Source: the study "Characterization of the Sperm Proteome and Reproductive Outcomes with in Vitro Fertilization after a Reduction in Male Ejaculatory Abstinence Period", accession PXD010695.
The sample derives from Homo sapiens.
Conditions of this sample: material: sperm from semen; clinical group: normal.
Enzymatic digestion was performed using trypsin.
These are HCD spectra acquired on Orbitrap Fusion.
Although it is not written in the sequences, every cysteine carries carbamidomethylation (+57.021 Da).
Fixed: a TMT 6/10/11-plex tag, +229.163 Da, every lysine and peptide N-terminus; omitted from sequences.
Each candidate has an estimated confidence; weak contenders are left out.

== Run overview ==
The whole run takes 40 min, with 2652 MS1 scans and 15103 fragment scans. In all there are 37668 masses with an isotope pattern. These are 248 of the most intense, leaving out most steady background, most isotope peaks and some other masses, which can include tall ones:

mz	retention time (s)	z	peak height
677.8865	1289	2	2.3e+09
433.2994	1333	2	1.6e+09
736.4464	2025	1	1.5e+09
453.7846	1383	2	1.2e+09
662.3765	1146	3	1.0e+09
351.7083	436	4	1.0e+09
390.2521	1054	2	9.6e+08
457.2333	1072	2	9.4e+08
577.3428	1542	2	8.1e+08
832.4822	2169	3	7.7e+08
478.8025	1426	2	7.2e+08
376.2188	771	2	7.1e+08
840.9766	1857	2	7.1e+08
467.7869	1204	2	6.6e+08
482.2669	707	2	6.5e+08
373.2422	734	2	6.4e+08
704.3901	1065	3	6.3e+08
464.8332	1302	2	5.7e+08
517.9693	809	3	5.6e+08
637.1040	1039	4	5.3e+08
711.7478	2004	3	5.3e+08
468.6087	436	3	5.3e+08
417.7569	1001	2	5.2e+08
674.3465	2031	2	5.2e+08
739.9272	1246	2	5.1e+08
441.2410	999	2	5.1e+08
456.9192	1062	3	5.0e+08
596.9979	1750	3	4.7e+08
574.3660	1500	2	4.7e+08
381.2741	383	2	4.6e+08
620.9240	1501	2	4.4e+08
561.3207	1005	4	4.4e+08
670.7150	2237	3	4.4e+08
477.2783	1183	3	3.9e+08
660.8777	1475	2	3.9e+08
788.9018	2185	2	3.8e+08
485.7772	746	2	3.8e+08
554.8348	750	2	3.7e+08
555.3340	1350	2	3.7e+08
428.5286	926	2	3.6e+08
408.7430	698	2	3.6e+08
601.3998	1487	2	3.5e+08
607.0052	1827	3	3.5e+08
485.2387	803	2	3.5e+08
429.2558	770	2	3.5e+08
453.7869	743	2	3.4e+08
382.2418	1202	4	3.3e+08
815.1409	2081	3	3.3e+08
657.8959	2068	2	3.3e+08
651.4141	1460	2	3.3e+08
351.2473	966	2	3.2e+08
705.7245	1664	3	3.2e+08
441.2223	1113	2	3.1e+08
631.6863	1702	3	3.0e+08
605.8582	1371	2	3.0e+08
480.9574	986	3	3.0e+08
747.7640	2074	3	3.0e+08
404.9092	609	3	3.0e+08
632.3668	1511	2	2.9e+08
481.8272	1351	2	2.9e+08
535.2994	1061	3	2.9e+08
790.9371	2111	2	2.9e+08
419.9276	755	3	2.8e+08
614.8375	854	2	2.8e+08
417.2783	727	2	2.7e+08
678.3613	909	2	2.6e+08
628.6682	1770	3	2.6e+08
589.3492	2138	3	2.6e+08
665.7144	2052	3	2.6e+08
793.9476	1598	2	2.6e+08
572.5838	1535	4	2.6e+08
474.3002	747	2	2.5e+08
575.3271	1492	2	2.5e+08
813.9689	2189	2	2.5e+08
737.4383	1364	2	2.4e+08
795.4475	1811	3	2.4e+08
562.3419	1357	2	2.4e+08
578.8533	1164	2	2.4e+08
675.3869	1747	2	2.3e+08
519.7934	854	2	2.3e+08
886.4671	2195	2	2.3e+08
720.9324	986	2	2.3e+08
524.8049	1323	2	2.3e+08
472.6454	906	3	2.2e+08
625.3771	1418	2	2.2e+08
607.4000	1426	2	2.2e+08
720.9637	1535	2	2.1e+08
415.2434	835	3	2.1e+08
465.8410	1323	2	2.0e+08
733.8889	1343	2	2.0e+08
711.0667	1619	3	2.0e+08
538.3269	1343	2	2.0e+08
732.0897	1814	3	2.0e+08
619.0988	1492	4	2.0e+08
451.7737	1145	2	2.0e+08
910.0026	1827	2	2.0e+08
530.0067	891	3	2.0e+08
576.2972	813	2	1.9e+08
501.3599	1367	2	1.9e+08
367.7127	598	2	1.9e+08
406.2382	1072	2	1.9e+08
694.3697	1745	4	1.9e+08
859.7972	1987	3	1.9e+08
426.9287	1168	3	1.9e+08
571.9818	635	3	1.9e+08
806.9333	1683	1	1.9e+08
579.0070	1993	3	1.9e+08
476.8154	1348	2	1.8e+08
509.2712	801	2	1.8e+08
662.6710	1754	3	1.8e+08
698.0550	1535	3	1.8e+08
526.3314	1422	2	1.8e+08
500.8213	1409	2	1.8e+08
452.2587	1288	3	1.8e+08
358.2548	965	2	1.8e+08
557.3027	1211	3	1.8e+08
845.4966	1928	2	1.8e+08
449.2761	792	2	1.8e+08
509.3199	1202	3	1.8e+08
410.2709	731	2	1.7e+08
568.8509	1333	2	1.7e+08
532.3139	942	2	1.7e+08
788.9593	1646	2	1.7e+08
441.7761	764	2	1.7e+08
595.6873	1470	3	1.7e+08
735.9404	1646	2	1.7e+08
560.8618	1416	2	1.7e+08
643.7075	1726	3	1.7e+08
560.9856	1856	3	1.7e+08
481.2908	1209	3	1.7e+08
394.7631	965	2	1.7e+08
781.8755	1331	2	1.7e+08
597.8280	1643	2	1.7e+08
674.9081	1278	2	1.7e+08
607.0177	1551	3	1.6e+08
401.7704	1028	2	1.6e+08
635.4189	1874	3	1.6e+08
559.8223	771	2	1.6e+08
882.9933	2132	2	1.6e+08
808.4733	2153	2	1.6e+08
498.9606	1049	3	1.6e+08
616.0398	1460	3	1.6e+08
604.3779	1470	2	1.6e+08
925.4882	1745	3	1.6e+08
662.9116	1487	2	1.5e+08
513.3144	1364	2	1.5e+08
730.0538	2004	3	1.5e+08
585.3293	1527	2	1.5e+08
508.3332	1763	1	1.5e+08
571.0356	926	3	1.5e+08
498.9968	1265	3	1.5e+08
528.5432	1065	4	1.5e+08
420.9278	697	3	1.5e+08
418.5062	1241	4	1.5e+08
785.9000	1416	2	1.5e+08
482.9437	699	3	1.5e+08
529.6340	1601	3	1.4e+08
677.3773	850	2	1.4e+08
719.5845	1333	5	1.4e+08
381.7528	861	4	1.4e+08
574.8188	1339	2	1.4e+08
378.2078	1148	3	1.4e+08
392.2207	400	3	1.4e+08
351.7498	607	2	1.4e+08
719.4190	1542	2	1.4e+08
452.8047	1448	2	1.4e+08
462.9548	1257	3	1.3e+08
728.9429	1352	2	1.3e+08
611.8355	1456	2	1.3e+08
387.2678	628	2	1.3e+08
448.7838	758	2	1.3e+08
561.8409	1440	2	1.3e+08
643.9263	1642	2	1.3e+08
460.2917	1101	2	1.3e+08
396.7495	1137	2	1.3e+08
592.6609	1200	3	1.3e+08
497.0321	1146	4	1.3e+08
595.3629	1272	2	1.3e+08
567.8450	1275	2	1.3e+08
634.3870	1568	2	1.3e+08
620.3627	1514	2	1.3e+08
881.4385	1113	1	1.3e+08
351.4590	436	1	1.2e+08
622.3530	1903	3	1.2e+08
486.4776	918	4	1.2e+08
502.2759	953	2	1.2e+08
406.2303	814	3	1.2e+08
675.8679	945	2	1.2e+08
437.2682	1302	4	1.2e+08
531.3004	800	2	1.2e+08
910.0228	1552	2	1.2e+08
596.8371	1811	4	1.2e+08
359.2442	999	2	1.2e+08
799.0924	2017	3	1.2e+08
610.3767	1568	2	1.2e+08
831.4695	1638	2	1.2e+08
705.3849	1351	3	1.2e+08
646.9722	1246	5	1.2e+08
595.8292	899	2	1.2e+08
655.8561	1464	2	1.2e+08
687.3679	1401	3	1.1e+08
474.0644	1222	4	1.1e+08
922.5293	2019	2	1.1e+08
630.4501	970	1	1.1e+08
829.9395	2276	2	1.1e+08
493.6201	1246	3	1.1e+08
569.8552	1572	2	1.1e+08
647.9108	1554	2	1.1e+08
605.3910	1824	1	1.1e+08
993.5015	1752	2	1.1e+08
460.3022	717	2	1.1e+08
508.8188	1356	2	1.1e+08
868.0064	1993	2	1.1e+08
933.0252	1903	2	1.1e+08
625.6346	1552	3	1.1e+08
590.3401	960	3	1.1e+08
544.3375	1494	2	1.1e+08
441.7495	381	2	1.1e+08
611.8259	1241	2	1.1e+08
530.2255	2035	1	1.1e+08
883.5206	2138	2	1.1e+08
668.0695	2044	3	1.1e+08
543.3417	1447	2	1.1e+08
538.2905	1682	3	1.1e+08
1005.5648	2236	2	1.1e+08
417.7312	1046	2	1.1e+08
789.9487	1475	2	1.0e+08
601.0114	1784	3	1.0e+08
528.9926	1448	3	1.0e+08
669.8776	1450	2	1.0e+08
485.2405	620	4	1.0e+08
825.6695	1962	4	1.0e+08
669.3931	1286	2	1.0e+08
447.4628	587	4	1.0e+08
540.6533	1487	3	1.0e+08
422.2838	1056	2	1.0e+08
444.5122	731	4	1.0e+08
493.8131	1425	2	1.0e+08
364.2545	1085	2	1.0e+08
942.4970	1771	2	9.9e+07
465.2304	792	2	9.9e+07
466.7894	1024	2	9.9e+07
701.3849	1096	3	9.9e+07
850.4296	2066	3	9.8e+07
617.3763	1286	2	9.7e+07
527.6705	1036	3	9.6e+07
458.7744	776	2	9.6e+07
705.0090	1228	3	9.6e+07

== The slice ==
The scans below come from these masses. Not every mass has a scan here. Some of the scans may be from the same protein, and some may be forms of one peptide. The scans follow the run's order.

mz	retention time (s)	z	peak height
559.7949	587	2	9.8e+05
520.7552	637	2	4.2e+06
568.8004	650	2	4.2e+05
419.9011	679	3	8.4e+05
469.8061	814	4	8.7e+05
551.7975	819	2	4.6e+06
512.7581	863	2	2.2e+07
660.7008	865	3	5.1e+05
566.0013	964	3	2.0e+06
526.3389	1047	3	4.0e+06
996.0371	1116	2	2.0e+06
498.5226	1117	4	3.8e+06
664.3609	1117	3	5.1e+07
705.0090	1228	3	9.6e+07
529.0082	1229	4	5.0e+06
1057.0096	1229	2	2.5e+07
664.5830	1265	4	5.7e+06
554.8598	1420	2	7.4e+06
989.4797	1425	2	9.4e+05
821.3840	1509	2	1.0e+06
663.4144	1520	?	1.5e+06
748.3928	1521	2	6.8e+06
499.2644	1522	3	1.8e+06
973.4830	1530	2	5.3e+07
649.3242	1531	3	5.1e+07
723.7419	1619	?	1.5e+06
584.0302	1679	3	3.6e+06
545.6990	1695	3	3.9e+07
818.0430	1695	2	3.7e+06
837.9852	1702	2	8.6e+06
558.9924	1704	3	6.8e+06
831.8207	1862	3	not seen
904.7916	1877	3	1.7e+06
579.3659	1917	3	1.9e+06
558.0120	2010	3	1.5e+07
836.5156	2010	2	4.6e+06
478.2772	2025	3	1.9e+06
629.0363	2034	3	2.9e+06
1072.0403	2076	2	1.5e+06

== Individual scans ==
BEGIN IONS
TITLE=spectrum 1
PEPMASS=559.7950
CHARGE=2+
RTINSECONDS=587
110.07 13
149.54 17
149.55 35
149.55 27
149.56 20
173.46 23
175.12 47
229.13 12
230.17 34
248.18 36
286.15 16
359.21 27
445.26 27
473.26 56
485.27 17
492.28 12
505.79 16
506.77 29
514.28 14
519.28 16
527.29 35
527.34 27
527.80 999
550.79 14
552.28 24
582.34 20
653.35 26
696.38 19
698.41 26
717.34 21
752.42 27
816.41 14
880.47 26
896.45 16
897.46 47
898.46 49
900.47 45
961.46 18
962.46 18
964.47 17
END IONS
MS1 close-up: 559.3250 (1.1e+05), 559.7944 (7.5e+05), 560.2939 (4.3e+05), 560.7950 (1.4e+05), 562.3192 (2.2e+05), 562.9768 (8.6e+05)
Best match: ENPM[+15.9949]VQR (90%)
Peak labels: 175.12 y1 | 230.17 cleaved tag | 286.15 y2-NH3 | 359.21 b1 | 445.26 a2 | 473.26 b2 | 527.80 p-CH4SO++ | 550.79 p-H2O++ | 582.34 y5-CH4SO | 653.35 b4-CH4SO | 696.38 y6-CH4SO | 717.34 b4 | 752.42 b5-CH4SO | 816.41 b5 | 880.47 b6-CH4SO

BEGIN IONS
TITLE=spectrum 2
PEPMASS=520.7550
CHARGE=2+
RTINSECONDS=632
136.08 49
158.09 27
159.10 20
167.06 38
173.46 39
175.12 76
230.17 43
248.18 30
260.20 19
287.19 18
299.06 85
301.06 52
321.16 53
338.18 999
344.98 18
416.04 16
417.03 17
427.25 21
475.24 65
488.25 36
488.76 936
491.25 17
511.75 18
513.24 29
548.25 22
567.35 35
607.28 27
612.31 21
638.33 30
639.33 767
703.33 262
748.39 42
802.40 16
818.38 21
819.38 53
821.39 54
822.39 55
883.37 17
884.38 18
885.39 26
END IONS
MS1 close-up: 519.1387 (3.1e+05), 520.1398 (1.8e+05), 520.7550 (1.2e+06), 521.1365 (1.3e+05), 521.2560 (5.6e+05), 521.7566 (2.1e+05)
Best match: GM[+15.9949]GPDYR (99%)
Peak labels: 136.08 immonium Y | 158.09 y1-NH3 | 175.12 y1 | 230.17 cleaved tag | 287.19 b1 | 321.16 y2-NH3 | 338.18 y2 | 427.25 b3-CH4SO | 488.76 p-CH4SO++ | 491.25 b3 | 511.75 p-H2O++ | 607.28 y5 | 639.33 b5-CH4SO | 703.33 b5

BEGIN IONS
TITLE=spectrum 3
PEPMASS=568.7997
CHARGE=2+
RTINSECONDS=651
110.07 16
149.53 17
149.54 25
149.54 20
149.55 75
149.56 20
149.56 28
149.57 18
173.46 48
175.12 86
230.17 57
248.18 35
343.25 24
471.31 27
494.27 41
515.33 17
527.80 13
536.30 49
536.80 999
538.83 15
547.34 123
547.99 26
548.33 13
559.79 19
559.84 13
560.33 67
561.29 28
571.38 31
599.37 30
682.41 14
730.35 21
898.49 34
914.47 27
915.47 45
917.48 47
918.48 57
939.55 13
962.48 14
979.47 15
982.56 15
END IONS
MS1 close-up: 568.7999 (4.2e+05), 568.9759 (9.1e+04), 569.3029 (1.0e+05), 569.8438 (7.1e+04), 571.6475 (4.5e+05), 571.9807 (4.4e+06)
Best match: LQQM[+15.9949]SER (90%)
Peak labels: 175.12 y1 | 230.17 cleaved tag | 343.25 b1 | 471.31 b2 | 536.80 p-CH4SO++ | 559.79 p-H2O++ | 571.38 a3 | 599.37 b3 | 682.41 b4-CH4SO | 730.35 y6-CH4SO | 898.49 b6-CH4SO | 962.48 b6

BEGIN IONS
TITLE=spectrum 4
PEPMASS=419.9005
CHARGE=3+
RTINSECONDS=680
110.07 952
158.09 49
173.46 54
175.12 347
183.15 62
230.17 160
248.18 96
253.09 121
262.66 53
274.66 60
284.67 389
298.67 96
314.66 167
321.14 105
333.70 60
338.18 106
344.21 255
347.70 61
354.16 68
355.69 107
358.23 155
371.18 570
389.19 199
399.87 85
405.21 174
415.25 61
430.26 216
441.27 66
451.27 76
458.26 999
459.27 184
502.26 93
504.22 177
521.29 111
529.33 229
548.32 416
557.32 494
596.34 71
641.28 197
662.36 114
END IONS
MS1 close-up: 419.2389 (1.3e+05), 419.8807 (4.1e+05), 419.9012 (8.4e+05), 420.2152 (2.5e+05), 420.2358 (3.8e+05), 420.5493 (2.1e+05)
Best match: QTHNPIYR (99%)
Peak labels: 110.07 immonium H | 158.09 y1-NH3 | 175.12 y1 | 230.17 cleaved tag | 274.66 y4++ | 298.67 b3++ | 338.18 y2 | 355.69 b4++ | 358.23 b1 | 441.27 b2-H2O | 451.27 y3 | 459.27 b2 | 548.32 y4 | 596.34 b3 | 662.36 y5

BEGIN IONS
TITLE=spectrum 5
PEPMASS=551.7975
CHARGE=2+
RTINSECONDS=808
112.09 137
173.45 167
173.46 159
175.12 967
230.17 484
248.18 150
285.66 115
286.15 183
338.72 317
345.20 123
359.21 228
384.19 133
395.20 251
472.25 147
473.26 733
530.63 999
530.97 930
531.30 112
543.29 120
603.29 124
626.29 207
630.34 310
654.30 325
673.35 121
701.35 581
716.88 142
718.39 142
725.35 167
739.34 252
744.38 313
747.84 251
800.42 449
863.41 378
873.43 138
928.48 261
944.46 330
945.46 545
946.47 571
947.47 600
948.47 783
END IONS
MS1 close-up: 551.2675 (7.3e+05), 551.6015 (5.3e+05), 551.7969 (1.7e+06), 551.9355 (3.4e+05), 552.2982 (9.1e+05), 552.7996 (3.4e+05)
Against scan 1, the neutral mass is about 15.99 Da lighter. Recurring here: scan 1's b1, b2 and y1. Shifted by that mass: scan 1's b4 to 701.35, b5 to 800.42.
Best match: ENPMVQR (98%)
Peak labels: 112.09 immonium R-NH3 | 175.12 y1 | 230.17 cleaved tag | 286.15 y2-NH3 | 359.21 b1 | 473.26 b2 | 543.29 p-NH3++ | 630.34 y5 | 673.35 a4 | 701.35 b4 | 744.38 y6 | 800.42 b5 | 928.48 b6

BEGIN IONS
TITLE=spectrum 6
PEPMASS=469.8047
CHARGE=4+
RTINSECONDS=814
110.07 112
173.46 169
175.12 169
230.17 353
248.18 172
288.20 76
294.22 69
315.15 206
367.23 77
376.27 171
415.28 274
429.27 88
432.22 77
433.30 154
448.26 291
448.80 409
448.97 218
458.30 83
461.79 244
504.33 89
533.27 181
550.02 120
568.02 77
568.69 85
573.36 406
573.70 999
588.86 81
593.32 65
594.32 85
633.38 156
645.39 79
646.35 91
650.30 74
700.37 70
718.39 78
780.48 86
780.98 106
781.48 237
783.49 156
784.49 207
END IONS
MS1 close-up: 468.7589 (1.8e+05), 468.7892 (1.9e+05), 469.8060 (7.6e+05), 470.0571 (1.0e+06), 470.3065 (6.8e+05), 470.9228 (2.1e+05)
Best match: KIAKDEGAK (90%)
Peak labels: 230.17 cleaved tag | 294.22 b1++ | 376.27 y1 | 415.28 b5+++ | 458.30 b6+++ | 504.33 y3 | 588.86 y7++ | 633.38 y4 | 645.39 y8++

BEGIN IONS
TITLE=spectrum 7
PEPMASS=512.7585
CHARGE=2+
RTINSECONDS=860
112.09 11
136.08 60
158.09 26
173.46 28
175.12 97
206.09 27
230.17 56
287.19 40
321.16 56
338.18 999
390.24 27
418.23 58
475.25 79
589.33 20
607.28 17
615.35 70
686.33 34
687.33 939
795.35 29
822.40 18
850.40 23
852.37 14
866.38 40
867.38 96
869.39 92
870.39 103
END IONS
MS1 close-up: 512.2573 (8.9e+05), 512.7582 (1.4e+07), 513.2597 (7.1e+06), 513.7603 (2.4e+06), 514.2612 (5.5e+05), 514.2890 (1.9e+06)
Relative to scan 2, the neutral mass is about 15.99 Da lighter. Shared peaks include that scan's b1, y1, y2 and y5. Shifted by that mass: scan 2's b3 to 475.25, b5 to 687.33.
Best match: GMGPDYR (95%)
Peak labels: 112.09 immonium R-NH3 | 136.08 immonium Y | 158.09 y1-NH3 | 175.12 y1 | 230.17 cleaved tag | 287.19 b1 | 321.16 y2-NH3 | 338.18 y2 | 390.24 a2 | 418.23 b2 | 475.25 b3 | 607.28 y5 | 687.33 b5 | 822.40 a6 | 850.40 b6

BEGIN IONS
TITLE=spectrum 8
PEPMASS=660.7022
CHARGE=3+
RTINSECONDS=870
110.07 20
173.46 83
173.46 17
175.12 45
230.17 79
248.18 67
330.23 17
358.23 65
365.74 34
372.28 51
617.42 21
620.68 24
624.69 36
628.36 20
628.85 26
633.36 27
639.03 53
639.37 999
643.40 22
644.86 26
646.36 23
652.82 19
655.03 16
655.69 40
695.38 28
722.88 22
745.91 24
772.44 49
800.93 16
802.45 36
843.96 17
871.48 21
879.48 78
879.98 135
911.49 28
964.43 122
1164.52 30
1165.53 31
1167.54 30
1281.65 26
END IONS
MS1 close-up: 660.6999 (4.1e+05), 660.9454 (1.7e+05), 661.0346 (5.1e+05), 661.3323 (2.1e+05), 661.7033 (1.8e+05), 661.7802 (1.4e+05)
Best match: M[+15.9949]ITTSGPTSEKPTR (90%)
Peak labels: 175.12 y1 | 230.17 cleaved tag | 365.74 y4++ | 639.37 p-CH4SO+++ | 644.86 y10++ | 655.03 p-NH3+++ | 695.38 y11++ | 745.91 y12++ | 772.44 b6-CH4SO | 802.45 y13++ | 843.96 b12-H2O++

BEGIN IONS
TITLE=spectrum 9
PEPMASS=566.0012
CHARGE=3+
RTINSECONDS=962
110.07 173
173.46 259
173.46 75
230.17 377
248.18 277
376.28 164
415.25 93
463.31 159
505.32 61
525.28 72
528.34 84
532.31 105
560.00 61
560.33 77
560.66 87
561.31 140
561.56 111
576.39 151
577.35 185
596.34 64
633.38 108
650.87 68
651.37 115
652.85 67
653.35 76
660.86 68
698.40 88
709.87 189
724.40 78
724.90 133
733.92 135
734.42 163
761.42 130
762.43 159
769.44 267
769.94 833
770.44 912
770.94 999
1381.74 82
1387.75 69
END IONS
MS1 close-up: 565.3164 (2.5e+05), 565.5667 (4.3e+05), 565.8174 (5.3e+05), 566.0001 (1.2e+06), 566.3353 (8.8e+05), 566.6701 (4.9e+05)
Best match: AFKEEQEK (90%)
Peak labels: 230.17 cleaved tag | 376.28 y1 | 505.32 y2 | 532.31 b5++ | 560.00 p-H2O+++ | 560.33 p-NH3+++ | 596.34 b6++ | 633.38 y3 | 660.86 b7++ | 698.40 y7++ | 762.43 y4

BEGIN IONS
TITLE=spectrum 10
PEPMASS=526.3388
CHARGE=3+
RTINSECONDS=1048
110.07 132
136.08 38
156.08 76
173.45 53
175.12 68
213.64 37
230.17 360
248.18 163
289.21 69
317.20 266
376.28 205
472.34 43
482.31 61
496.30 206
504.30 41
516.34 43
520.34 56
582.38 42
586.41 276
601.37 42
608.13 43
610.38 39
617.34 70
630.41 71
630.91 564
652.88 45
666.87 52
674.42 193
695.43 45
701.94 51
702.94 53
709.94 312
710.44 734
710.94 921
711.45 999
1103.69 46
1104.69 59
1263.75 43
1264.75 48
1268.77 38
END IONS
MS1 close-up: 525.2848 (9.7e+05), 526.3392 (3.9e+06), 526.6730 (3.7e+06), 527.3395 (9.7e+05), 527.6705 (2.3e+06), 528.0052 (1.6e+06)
Best match: SPGYKPIK (99%)
Peak labels: 136.08 immonium Y | 230.17 cleaved tag | 289.21 a1 | 317.20 b1 | 376.28 y1 | 472.34 y4++ | 496.30 b5++ | 520.34 p-H2O+++ | 582.38 y6++ | 586.41 y3 | 601.37 b7++ | 630.91 y7++

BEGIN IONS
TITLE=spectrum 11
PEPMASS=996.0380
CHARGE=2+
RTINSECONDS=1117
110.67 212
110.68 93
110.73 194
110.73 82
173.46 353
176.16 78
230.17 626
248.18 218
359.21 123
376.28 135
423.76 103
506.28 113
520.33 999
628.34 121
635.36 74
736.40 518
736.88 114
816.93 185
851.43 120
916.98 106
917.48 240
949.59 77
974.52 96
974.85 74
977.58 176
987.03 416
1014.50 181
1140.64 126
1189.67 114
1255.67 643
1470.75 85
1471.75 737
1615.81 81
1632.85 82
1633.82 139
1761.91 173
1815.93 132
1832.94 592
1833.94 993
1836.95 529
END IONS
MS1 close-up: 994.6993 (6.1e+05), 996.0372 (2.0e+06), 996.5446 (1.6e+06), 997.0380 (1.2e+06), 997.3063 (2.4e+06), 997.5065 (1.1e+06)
Best match: EFNKYDTDGSK (99%)
Peak labels: 230.17 cleaved tag | 359.21 b1 | 376.28 y1 | 506.28 b2 | 520.33 y3 | 628.34 b6++ | 635.36 y4 | 736.40 y5 | 816.93 y10++ | 851.43 y6 | 949.59 a4 | 977.58 b4 | 987.03 p-H2O++ | 1014.50 y7 | 1140.64 b5 | 1255.67 b6 | 1471.75 b8 | 1615.81 b10 | 1632.85 y10

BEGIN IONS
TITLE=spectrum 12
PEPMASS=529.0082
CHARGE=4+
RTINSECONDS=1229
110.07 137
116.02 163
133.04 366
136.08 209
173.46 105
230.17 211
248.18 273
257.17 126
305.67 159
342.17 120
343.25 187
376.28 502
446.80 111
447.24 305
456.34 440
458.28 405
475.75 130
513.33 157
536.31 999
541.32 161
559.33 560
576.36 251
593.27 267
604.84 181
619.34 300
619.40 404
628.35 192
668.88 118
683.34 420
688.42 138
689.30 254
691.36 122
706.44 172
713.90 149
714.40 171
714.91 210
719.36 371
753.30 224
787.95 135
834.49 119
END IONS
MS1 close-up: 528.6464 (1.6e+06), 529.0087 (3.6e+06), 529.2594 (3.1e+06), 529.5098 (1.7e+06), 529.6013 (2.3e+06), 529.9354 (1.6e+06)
Best match: IDTCQGDSGGPLM[+15.9949]CK (99%)
Peak labels: 133.04 immonium C(cam) | 230.17 cleaved tag | 342.17 y3++ | 343.25 b1 | 376.28 y1 | 447.24 y5++ | 458.28 b2 | 475.75 y6++ | 536.31 y2 | 541.32 b3-H2O | 559.33 b3 | 619.34 y3-CH4SO | 683.34 y3 | 691.36 a4 | 719.36 b4

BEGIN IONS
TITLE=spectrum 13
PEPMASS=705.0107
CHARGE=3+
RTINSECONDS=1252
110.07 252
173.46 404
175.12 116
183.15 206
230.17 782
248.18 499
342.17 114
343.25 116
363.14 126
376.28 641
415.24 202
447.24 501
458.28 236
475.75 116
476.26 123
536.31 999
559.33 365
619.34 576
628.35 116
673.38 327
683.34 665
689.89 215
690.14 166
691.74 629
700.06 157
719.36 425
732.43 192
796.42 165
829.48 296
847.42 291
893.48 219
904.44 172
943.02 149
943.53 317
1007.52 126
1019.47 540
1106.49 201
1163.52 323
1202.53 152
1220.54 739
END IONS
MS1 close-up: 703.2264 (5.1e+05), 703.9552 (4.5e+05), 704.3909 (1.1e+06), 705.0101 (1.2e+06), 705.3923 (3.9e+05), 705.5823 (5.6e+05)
Same neutral mass as scan 12, at another charge and at about the same time. Shared peaks include scan 12's b3, b4, y1, y2, y3, y3++, y5++ and y6++.
Best match: IDTCQGDSGGPLM[+15.9949]CK (99%)
Peak labels: 230.17 cleaved tag | 342.17 y3++ | 343.25 b1 | 376.28 y1 | 415.24 y5-CH4SO++ | 447.24 y5++ | 458.28 b2 | 475.75 y6++ | 476.26 y6++ isotope | 536.31 y2 | 559.33 b3 | 619.34 y3-CH4SO | 683.34 y3 | 719.36 b4 | 732.43 y4-CH4SO | 796.42 y4 | 829.48 y5-CH4SO | 847.42 b5 | 893.48 y5 | 904.44 b6 | 943.53 y7-CH4SO | 1007.52 y7 | 1019.47 b7 | 1106.49 b8 | 1163.52 b9 | 1202.53 b10-H2O | 1220.54 b10

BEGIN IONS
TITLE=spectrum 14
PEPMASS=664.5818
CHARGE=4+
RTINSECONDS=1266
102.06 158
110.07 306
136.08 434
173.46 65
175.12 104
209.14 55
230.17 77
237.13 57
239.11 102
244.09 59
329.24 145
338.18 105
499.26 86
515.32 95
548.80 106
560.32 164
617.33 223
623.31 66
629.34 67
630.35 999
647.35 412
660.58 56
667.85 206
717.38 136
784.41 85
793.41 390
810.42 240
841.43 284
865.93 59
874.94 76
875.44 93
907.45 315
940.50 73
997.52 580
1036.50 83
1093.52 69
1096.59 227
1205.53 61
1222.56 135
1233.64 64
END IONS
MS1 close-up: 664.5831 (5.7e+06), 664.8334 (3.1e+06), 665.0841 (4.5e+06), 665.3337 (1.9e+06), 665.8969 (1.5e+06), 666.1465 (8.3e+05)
Best match: VWDYNEGEVTHVGVGHSGNITR (99%)
Peak labels: 102.06 immonium E | 110.07 immonium H | 136.08 immonium Y | 175.12 y1 | 209.14 internal HV-CO | 230.17 cleaved tag | 237.13 internal HV | 239.11 internal TH | 244.09 internal NE | 329.24 b1 | 338.18 internal VTH | 499.26 y10++ | 515.32 b2 | 548.80 y11++ | 560.32 y5 | 617.33 y12++ | 629.34 y6-H2O | 630.35 b3 | 647.35 y6 | 667.85 y13++ | 717.38 y14++ | 784.41 y7 | 793.41 b4 | 810.42 y16++ | 841.43 y8 | 865.93 y17-H2O++ | 874.94 y17++ | 875.44 y17++ isotope | 907.45 b5 | 940.50 y9 | 997.52 y10 | 1036.50 b6 | 1093.52 b7 | 1096.59 y11 | 1205.53 b8-NH3 | 1222.56 b8 | 1233.64 y12

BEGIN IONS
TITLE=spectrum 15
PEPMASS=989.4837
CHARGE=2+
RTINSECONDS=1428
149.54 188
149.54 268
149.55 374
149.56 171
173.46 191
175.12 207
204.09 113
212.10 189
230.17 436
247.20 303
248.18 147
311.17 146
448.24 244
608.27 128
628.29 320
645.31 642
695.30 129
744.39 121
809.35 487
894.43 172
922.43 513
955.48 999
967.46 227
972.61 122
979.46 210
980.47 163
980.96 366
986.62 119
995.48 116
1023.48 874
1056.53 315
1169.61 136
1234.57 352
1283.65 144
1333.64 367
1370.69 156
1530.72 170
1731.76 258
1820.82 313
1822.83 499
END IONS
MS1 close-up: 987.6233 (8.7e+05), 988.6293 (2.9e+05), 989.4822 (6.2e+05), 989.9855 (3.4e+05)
Best match: W[+31.9898]CSNLTPNVPNVCR (90%)
Peak labels: 175.12 y1 | 212.10 internal PN | 230.17 cleaved tag | 311.17 internal PNV | 448.24 b1 | 608.27 b2 | 628.29 y5-NH3 | 645.31 y5 | 695.30 b3 | 744.39 y6 | 809.35 b4 | 894.43 a5 | 922.43 b5 | 955.48 y8 | 980.47 p-H2O++ | 980.96 p-NH3++ | 995.48 a6 | 1023.48 b6 | 1056.53 y9 | 1169.61 y10 | 1234.57 b8 | 1283.65 y11 | 1333.64 b9 | 1370.69 y12 | 1530.72 y13

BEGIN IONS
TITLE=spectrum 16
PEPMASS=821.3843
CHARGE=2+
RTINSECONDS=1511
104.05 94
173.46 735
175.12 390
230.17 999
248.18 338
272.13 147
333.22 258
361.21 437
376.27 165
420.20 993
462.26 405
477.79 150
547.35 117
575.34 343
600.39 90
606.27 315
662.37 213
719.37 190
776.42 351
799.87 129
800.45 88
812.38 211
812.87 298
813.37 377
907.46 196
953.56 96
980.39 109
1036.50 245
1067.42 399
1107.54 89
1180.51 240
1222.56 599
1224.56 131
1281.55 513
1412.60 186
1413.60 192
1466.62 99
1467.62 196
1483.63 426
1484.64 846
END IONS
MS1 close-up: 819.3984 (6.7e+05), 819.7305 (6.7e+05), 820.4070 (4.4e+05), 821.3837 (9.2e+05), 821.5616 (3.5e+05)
Best match: MTISNMEADMNR (99%)
Peak labels: 104.05 immonium M | 175.12 y1 | 230.17 cleaved tag | 272.13 y2-NH3 | 333.22 a1 | 361.21 b1 | 420.20 y3 | 462.26 b2 | 547.35 a3 | 575.34 b3 | 606.27 y5 | 662.37 b4 | 776.42 b5 | 812.38 p-H2O++ | 812.87 p-NH3++ | 813.37 p-NH3++ isotope | 907.46 b6 | 980.39 y8 | 1036.50 b7 | 1067.42 y9 | 1107.54 b8 | 1180.51 y10 | 1222.56 b9 | 1281.55 y11

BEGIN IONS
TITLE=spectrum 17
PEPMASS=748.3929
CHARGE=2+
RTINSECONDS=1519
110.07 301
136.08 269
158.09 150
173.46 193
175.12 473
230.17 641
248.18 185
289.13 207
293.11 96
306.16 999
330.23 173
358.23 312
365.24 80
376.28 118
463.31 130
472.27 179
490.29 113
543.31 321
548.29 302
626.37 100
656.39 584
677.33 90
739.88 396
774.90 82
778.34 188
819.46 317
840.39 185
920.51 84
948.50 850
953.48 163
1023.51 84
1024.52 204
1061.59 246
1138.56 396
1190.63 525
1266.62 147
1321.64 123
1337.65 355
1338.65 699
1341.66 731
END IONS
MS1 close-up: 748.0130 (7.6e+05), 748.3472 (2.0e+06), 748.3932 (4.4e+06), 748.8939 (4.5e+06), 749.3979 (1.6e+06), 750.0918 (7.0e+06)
Best match: QNALYEIEMR (99%)
Peak labels: 136.08 immonium Y | 158.09 y1-NH3 | 175.12 y1 | 230.17 cleaved tag | 289.13 y2-NH3 | 293.11 internal YE | 306.16 y2 | 330.23 a1 | 358.23 b1 | 472.27 b2 | 543.31 b3 | 548.29 y4 | 656.39 b4 | 677.33 y5 | 739.88 p-NH3++ | 819.46 b5 | 840.39 y6 | 920.51 a6 | 948.50 b6 | 953.48 y7 | 1024.52 y8 | 1061.59 b7 | 1138.56 y9 | 1190.63 b8

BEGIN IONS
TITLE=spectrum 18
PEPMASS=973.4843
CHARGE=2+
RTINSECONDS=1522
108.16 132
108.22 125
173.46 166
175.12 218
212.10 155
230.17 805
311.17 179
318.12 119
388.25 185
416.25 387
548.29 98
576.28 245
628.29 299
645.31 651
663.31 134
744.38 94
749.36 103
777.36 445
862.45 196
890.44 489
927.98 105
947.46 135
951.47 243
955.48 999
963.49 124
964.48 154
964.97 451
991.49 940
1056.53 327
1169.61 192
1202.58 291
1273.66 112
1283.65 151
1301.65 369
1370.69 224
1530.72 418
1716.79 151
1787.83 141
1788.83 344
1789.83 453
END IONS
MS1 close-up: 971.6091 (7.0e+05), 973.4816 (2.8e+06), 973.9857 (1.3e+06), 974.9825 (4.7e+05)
Relative to scan 15, this peptide measures about 32.00 Da lighter. Recurring here: scan 15's y5, y6, y8, y9, y10, y11, y12 and y13. Shifted by that mass: that scan's b1 to 416.25, b2 to 576.28, b3 to 663.31, b4 to 777.36, b5 to 890.44.
Best match: WCSNLTPNVPNVCR (99%)
Peak labels: 175.12 y1 | 212.10 internal PN | 230.17 cleaved tag | 311.17 internal PNV | 318.12 y2-NH3 | 388.25 a1 | 416.25 b1 | 548.29 a2 | 576.28 b2 | 628.29 y5-NH3 | 645.31 y5 | 663.31 b3 | 744.38 y6 | 749.36 a4 | 777.36 b4 | 862.45 a5 | 890.44 b5 | 955.48 y8 | 963.49 a6 | 964.48 p-H2O++ | 964.97 p-NH3++ | 991.49 b6 | 1056.53 y9 | 1169.61 y10 | 1202.58 b8 | 1273.66 a9 | 1283.65 y11 | 1301.65 b9 | 1370.69 y12 | 1530.72 y13

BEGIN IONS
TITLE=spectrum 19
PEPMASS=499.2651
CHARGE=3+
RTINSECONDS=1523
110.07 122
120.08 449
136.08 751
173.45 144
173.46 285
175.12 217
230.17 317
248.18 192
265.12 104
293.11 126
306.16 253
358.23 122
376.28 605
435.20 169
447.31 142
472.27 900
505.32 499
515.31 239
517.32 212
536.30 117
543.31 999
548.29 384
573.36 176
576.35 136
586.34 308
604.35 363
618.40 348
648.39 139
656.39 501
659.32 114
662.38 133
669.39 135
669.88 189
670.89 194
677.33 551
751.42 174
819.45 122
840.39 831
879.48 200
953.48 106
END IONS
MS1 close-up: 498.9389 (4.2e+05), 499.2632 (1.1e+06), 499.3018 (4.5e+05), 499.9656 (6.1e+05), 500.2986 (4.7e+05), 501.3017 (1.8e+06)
Same neutral mass as scan 17, in a different charge state and at about the same time. Recurring here: scan 17's b4, b5, y1, y2, y4, y5, y6 and y7.
Best match: QNALYEIEMR (99%)
Peak labels: 136.08 immonium Y | 175.12 y1 | 230.17 cleaved tag | 265.12 internal YE-CO | 293.11 internal YE | 306.16 y2 | 358.23 b1 | 435.20 y3 | 472.27 b2 | 515.31 a3 | 543.31 b3 | 548.29 y4 | 656.39 b4 | 659.32 y5-H2O | 677.33 y5 | 819.45 b5 | 840.39 y6 | 953.48 y7

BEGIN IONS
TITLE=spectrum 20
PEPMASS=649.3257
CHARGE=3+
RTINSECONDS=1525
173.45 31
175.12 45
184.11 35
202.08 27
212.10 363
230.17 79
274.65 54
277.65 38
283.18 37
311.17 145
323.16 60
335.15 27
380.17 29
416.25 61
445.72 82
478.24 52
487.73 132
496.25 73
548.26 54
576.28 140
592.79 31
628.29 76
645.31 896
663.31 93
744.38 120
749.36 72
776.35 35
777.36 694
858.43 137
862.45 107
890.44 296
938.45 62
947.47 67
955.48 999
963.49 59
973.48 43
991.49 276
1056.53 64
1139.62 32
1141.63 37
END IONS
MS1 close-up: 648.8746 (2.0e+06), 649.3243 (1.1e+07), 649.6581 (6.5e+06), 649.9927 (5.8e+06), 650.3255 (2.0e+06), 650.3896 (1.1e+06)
Same neutral mass as scan 18, in a different charge state and at about the same time. Recurring here: scan 18's b4, b5, b6, y1, y5, y6, y8 and y9.
Best match: WCSNLTPNVPNVCR (99%)
Peak labels: 175.12 y1 | 184.11 internal PN-CO | 202.08 internal SN | 212.10 internal PN | 230.17 cleaved tag | 311.17 internal PNV | 323.16 y5++ | 335.15 y2 | 416.25 b1 | 478.24 y8++ | 548.26 y4 | 576.28 b2 | 628.29 y5-NH3 | 645.31 y5 | 663.31 b3 | 744.38 y6 | 749.36 a4 | 777.36 b4 | 858.43 y7 | 862.45 a5 | 890.44 b5 | 938.45 y8-NH3 | 955.48 y8 | 963.49 a6 | 973.48 b6-H2O | 991.49 b6 | 1056.53 y9

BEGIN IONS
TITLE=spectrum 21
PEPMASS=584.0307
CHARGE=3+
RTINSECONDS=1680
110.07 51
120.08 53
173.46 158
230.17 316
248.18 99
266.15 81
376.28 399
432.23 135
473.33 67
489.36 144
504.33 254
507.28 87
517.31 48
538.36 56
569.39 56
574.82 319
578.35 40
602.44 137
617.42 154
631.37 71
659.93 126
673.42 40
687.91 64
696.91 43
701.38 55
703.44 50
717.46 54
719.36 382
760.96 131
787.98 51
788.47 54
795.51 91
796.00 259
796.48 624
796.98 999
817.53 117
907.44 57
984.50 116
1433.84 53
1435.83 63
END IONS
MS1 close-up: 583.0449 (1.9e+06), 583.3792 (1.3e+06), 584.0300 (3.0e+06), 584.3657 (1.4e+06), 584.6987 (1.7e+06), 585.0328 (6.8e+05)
Best match: SDMLKDIIK (99%)
Peak labels: 230.17 cleaved tag | 376.28 y1 | 432.23 b2 | 489.36 y2 | 517.31 b5++ | 574.82 b6++ | 578.35 p-NH3+++ | 602.44 y3 | 631.37 b7++ | 659.93 y7++ | 687.91 b8++

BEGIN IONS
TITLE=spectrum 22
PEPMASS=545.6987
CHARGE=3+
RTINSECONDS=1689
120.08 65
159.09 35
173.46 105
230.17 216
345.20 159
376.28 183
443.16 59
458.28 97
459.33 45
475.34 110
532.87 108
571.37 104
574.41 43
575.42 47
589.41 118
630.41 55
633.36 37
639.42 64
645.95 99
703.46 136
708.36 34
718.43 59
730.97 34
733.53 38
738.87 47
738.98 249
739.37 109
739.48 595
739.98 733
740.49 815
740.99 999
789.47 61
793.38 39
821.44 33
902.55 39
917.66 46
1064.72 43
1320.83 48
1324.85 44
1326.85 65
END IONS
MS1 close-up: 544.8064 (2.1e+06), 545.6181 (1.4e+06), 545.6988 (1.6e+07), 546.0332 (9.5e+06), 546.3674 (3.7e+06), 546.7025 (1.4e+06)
Best match: DIIFAIKK (99%)
Peak labels: 120.08 immonium F | 230.17 cleaved tag | 345.20 b1 | 376.28 y1 | 458.28 b2 | 459.33 y4++ | 532.87 y5++ | 571.37 b3 | 589.41 y6++ | 630.41 b7++ | 645.95 y7++ | 718.43 b4 | 733.53 y2 | 789.47 b5 | 902.55 b6 | 917.66 y4 | 1064.72 y5

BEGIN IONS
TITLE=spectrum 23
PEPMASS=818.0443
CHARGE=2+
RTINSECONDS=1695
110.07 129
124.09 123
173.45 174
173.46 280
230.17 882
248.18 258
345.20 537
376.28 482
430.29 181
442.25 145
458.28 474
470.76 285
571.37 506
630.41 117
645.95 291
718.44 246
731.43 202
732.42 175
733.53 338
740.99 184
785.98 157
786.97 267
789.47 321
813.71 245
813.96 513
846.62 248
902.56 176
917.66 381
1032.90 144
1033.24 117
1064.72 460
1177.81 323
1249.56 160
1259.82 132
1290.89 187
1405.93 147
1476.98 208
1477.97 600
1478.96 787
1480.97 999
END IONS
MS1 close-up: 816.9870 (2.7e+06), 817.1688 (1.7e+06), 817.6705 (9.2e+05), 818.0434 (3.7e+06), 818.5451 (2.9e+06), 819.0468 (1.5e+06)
The same neutral mass as scan 22, at another charge and at about the same time. Recurring here: that scan's b5, b6, b7++, y1, y2, y4, y5 and y7++.
Best match: DIIFAIKK (99%)
Peak labels: 230.17 cleaved tag | 345.20 b1 | 376.28 y1 | 430.29 a2 | 458.28 b2 | 571.37 b3 | 630.41 b7++ | 645.95 y7++ | 718.44 b4 | 733.53 y2 | 789.47 b5 | 846.62 y3 | 902.56 b6 | 917.66 y4 | 1064.72 y5 | 1177.81 y6 | 1259.82 b7 | 1290.89 y7

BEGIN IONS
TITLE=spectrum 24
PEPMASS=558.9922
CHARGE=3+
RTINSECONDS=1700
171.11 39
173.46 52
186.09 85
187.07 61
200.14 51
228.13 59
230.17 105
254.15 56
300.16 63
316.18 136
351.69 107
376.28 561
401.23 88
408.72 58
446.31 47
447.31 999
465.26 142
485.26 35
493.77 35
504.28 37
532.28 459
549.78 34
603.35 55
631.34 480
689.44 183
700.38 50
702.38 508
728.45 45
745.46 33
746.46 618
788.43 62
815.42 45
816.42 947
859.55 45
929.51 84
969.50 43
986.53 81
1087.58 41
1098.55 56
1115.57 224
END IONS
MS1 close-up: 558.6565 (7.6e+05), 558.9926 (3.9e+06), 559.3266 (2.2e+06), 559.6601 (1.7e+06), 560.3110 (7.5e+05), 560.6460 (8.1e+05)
Best match: GNMVANLGELAK (99%)
Peak labels: 171.11 internal VA | 186.09 internal AN | 187.07 internal GE | 200.14 internal NL-CO | 228.13 internal NL | 230.17 cleaved tag | 300.16 internal LGE | 376.28 y1 | 401.23 b2 | 447.31 y2 | 504.28 a3 | 532.28 b3 | 603.35 a4 | 631.34 b4 | 689.44 y4 | 702.38 b5 | 728.45 y5-H2O | 746.46 y5 | 788.43 a6 | 816.42 b6 | 859.55 y6 | 929.51 b7 | 969.50 b8-NH3 | 986.53 b8 | 1087.58 a9 | 1098.55 b9-NH3 | 1115.57 b9

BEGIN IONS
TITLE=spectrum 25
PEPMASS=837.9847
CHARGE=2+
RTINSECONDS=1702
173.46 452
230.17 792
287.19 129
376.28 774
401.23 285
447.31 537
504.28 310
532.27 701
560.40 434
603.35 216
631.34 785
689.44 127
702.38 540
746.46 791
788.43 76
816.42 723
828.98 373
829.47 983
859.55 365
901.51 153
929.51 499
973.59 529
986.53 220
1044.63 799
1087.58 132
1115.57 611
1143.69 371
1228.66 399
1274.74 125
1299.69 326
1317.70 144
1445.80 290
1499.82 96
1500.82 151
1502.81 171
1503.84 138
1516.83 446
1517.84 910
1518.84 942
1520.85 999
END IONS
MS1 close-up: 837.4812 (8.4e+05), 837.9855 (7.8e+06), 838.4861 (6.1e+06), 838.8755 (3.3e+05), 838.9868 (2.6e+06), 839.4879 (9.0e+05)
The same neutral mass as scan 24, at another charge and at about the same time. Recurring here: scan 24's b7, b8, b9, y1, y2, y4, y5 and y6.
Best match: GNMVANLGELAK (99%)
Peak labels: 230.17 cleaved tag | 287.19 b1 | 376.28 y1 | 401.23 b2 | 447.31 y2 | 504.28 a3 | 532.27 b3 | 560.40 y3 | 603.35 a4 | 631.34 b4 | 689.44 y4 | 702.38 b5 | 746.46 y5 | 788.43 a6 | 816.42 b6 | 828.98 p-H2O++ | 829.47 p-NH3++ | 859.55 y6 | 901.51 a7 | 929.51 b7 | 973.59 y7 | 986.53 b8 | 1044.63 y8 | 1087.58 a9 | 1115.57 b9 | 1143.69 y9 | 1228.66 b10 | 1274.74 y10 | 1299.69 b11

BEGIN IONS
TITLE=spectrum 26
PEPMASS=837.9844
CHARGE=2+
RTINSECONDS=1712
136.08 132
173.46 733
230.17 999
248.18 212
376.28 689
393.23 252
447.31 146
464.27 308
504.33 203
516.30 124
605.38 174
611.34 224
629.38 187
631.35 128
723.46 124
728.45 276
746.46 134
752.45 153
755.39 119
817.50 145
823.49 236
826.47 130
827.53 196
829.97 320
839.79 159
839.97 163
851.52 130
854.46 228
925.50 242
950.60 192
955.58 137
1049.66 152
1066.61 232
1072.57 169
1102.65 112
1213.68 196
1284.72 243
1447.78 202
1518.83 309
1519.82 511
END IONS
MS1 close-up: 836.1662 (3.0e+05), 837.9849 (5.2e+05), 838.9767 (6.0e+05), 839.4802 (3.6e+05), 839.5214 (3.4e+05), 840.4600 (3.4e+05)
The same neutral mass as scan 24, in a different charge state and at about the same time. The peaks in common include that scan's b4, y1, y2 and y5.
Best match: GNMVANLGELAK (90%)
Peak labels: 230.17 cleaved tag | 376.28 y1 | 447.31 y2 | 631.35 b4 | 728.45 y5-H2O | 746.46 y5 | 955.58 y7-H2O

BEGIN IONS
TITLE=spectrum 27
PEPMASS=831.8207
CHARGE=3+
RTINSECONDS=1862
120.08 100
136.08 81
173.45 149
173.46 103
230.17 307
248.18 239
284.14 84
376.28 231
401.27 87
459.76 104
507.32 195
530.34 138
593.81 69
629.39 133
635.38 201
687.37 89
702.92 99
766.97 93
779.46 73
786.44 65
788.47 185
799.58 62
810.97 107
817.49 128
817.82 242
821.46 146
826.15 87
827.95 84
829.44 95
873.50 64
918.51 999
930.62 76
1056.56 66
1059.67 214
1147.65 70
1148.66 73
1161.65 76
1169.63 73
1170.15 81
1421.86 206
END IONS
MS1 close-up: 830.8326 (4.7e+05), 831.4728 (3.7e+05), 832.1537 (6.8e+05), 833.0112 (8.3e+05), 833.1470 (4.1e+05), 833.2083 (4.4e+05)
Best match: unassigned

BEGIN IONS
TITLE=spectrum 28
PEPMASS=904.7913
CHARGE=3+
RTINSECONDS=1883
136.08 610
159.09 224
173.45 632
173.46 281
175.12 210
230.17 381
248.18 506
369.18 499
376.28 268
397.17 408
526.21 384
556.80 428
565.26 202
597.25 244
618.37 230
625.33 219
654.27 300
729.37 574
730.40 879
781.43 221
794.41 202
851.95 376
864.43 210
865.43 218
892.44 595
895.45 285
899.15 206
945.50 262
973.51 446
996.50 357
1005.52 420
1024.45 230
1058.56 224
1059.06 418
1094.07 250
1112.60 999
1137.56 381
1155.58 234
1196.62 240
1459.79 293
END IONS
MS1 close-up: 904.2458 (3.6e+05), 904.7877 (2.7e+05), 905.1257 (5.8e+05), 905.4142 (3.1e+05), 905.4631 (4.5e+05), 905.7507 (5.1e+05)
Best match: SSTIYGTESYVVSLTTNCSGK (90%)
Peak labels: 136.08 immonium Y | 230.17 cleaved tag | 376.28 y1 | 618.37 b4 | 781.43 b5 | 794.41 y5 | 895.45 y6 | 996.50 y7 | 1137.56 b9-H2O | 1155.58 b9 | 1196.62 y9

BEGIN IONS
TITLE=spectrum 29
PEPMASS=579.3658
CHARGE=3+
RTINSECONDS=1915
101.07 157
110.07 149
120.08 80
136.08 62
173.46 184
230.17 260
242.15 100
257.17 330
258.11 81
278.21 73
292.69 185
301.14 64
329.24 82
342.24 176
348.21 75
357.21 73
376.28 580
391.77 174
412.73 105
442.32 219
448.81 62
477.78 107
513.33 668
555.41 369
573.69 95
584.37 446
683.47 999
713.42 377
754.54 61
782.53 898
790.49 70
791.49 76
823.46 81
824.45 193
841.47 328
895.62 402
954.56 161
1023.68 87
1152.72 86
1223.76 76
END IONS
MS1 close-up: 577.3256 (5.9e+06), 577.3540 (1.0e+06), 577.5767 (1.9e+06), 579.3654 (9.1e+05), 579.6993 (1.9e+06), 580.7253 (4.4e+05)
Best match: VLLQVLQEAHK (99%)
Peak labels: 101.07 immonium Q | 110.07 immonium H | 230.17 cleaved tag | 242.15 internal LQ | 257.17 y2++ | 258.11 internal QE | 292.69 y3++ | 329.24 b1 | 348.21 y4-H2O++ | 357.21 y4++ | 376.28 y1 | 412.73 y5-NH3++ | 442.32 b2 | 477.78 y6++ | 513.33 y2 | 555.41 b3 | 573.69 p-NH3+++ | 584.37 y3 | 683.47 b4 | 713.42 y4 | 754.54 a5 | 782.53 b5 | 823.46 y5-H2O | 824.45 y5-NH3 | 841.47 y5 | 895.62 b6 | 954.56 y6 | 1023.68 b7 | 1152.72 b8 | 1223.76 b9

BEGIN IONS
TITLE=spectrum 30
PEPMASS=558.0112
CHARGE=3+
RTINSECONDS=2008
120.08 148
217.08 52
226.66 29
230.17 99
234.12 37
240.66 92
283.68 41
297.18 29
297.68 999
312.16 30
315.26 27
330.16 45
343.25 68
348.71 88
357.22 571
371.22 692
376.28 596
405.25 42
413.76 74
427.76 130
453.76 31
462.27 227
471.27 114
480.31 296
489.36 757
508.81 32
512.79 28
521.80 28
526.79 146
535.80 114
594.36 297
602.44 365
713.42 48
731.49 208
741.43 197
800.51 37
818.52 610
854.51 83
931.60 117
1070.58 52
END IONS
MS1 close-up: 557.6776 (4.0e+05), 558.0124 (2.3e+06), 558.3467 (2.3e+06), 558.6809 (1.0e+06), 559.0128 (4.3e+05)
Best match: IHNFLSELLK (99%)
Peak labels: 120.08 immonium F | 217.08 internal SE | 230.17 cleaved tag | 240.66 b2++ | 297.68 b3++ | 312.16 internal LSE-H2O | 315.26 a1 | 330.16 internal LSE | 343.25 b1 | 371.22 b4++ | 376.28 y1 | 427.76 b5++ | 462.27 b6-H2O++ | 471.27 b6++ | 480.31 b2 | 489.36 y2 | 526.79 b7-H2O++ | 535.80 b7++ | 594.36 b3 | 602.44 y3 | 731.49 y4 | 741.43 b4 | 800.51 y5-H2O | 818.52 y5 | 854.51 b5 | 931.60 y6 | 1070.58 b7

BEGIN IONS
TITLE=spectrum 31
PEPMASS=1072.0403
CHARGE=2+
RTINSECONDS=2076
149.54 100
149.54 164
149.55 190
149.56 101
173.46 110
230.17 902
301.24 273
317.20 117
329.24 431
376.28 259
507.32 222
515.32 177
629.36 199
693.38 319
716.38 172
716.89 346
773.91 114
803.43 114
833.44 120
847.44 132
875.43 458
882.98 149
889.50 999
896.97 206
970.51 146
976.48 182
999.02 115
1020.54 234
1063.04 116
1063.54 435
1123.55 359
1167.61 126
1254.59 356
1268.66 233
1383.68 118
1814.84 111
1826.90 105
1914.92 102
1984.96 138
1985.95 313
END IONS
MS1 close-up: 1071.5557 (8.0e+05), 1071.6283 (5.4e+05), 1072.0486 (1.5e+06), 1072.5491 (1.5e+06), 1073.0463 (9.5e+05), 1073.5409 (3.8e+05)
Best match: VWNMDTFMPVGEMK (99%)
Peak labels: 230.17 cleaved tag | 301.24 a1 | 329.24 b1 | 376.28 y1 | 507.32 y2 | 515.32 b2 | 629.36 b3 | 693.38 y4 | 875.43 b5 | 889.50 y6 | 976.48 b6 | 1020.54 y7 | 1063.04 p-H2O++ | 1063.54 p-NH3++ | 1123.55 b7 | 1167.61 y8 | 1254.59 b8 | 1268.66 y9 | 1383.68 y10 | 1814.84 y13

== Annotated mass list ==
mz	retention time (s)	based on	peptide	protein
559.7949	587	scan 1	ENPM[+15.9949]VQR	SPAG17
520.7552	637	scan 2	GM[+15.9949]GPDYR	PSMA2
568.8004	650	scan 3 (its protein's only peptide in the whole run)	LQQM[+15.9949]SER	KXD1 (rests on one peptide)
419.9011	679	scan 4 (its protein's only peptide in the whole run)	QTHNPIYR	MAN1C1 (rests on one peptide)
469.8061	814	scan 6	KIAKDEGAK	SLC25A4
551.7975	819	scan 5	ENPMVQR	SPAG17
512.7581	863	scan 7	GMGPDYR	PSMA2
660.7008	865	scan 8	M[+15.9949]ITTSGPTSEKPTR	MAP3K7
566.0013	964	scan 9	AFKEEQEK	CFAP210
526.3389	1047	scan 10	SPGYKPIK	CFAP52
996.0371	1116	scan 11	EFNKYDTDGSK	ACTR3
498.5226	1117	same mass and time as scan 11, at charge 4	EFNKYDTDGSK	ACTR3
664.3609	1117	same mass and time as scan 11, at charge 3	EFNKYDTDGSK	ACTR3
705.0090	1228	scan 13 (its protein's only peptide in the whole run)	IDTCQGDSGGPLM[+15.9949]CK	ACR (rests on one peptide)
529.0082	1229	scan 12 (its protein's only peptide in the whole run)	IDTCQGDSGGPLM[+15.9949]CK	ACR (rests on one peptide)
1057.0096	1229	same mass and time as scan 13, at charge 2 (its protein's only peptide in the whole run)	IDTCQGDSGGPLM[+15.9949]CK	ACR (rests on one peptide)
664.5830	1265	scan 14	VWDYNEGEVTHVGVGHSGNITR	CFAP52
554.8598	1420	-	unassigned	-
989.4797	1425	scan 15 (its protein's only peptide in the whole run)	W[+31.9898]CSNLTPNVPNVCR	SPACA3 (rests on one peptide)
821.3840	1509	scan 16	MTISNMEADMNR	KIF21A
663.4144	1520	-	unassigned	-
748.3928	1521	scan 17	QNALYEIEMR	CFAP210
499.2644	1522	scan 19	QNALYEIEMR	CFAP210
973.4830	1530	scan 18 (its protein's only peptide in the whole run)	WCSNLTPNVPNVCR	SPACA3 (rests on one peptide)
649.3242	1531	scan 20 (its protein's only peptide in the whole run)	WCSNLTPNVPNVCR	SPACA3 (rests on one peptide)
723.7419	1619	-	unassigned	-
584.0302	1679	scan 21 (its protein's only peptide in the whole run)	SDMLKDIIK	MAGED2 (rests on one peptide)
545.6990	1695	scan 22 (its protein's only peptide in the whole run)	DIIFAIKK	PDHB (rests on one peptide)
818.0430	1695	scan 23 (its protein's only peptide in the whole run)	DIIFAIKK	PDHB (rests on one peptide)
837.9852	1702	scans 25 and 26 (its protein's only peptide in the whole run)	GNMVANLGELAK	LRRC23 (rests on one peptide)
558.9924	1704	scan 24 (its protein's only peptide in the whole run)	GNMVANLGELAK	LRRC23 (rests on one peptide)
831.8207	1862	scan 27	unassigned	-
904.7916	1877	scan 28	SSTIYGTESYVVSLTTNCSGK	IFT172
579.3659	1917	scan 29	VLLQVLQEAHK	SPAG17
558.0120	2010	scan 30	IHNFLSELLK	CFAP210
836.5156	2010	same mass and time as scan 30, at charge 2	IHNFLSELLK	CFAP210
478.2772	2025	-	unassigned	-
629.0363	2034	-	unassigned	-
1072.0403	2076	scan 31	VWNMDTFMPVGEMK	KIF21A

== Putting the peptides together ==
- Scans 1, 5 and 29: 2 peptides of Sperm-associated antigen 17 (SPAG17, Q6Q759). These scans cover residues 792-802 and 2197-2203 of its 2223 residues.
- Scans 9, 17, 19 and 30: 3 peptides of Cilia- and flagella- associated protein 210 (CFAP210, Q0VFZ6). These scans cover residues 196-203, 246-255 and 329-338 of its 552 residues.
- Scans 10 and 14: 2 peptides of Cilia- and flagella-associated protein 52 (CFAP52, Q8N1V2). These scans cover residues 278-285 and 571-592 of its 620 residues.
- Scans 16 and 31: 2 peptides of Kinesin-like protein KIF21A (KIF21A, Q7Z4S6). These scans cover residues 938-949 and 1610-1623 of its 1674 residues.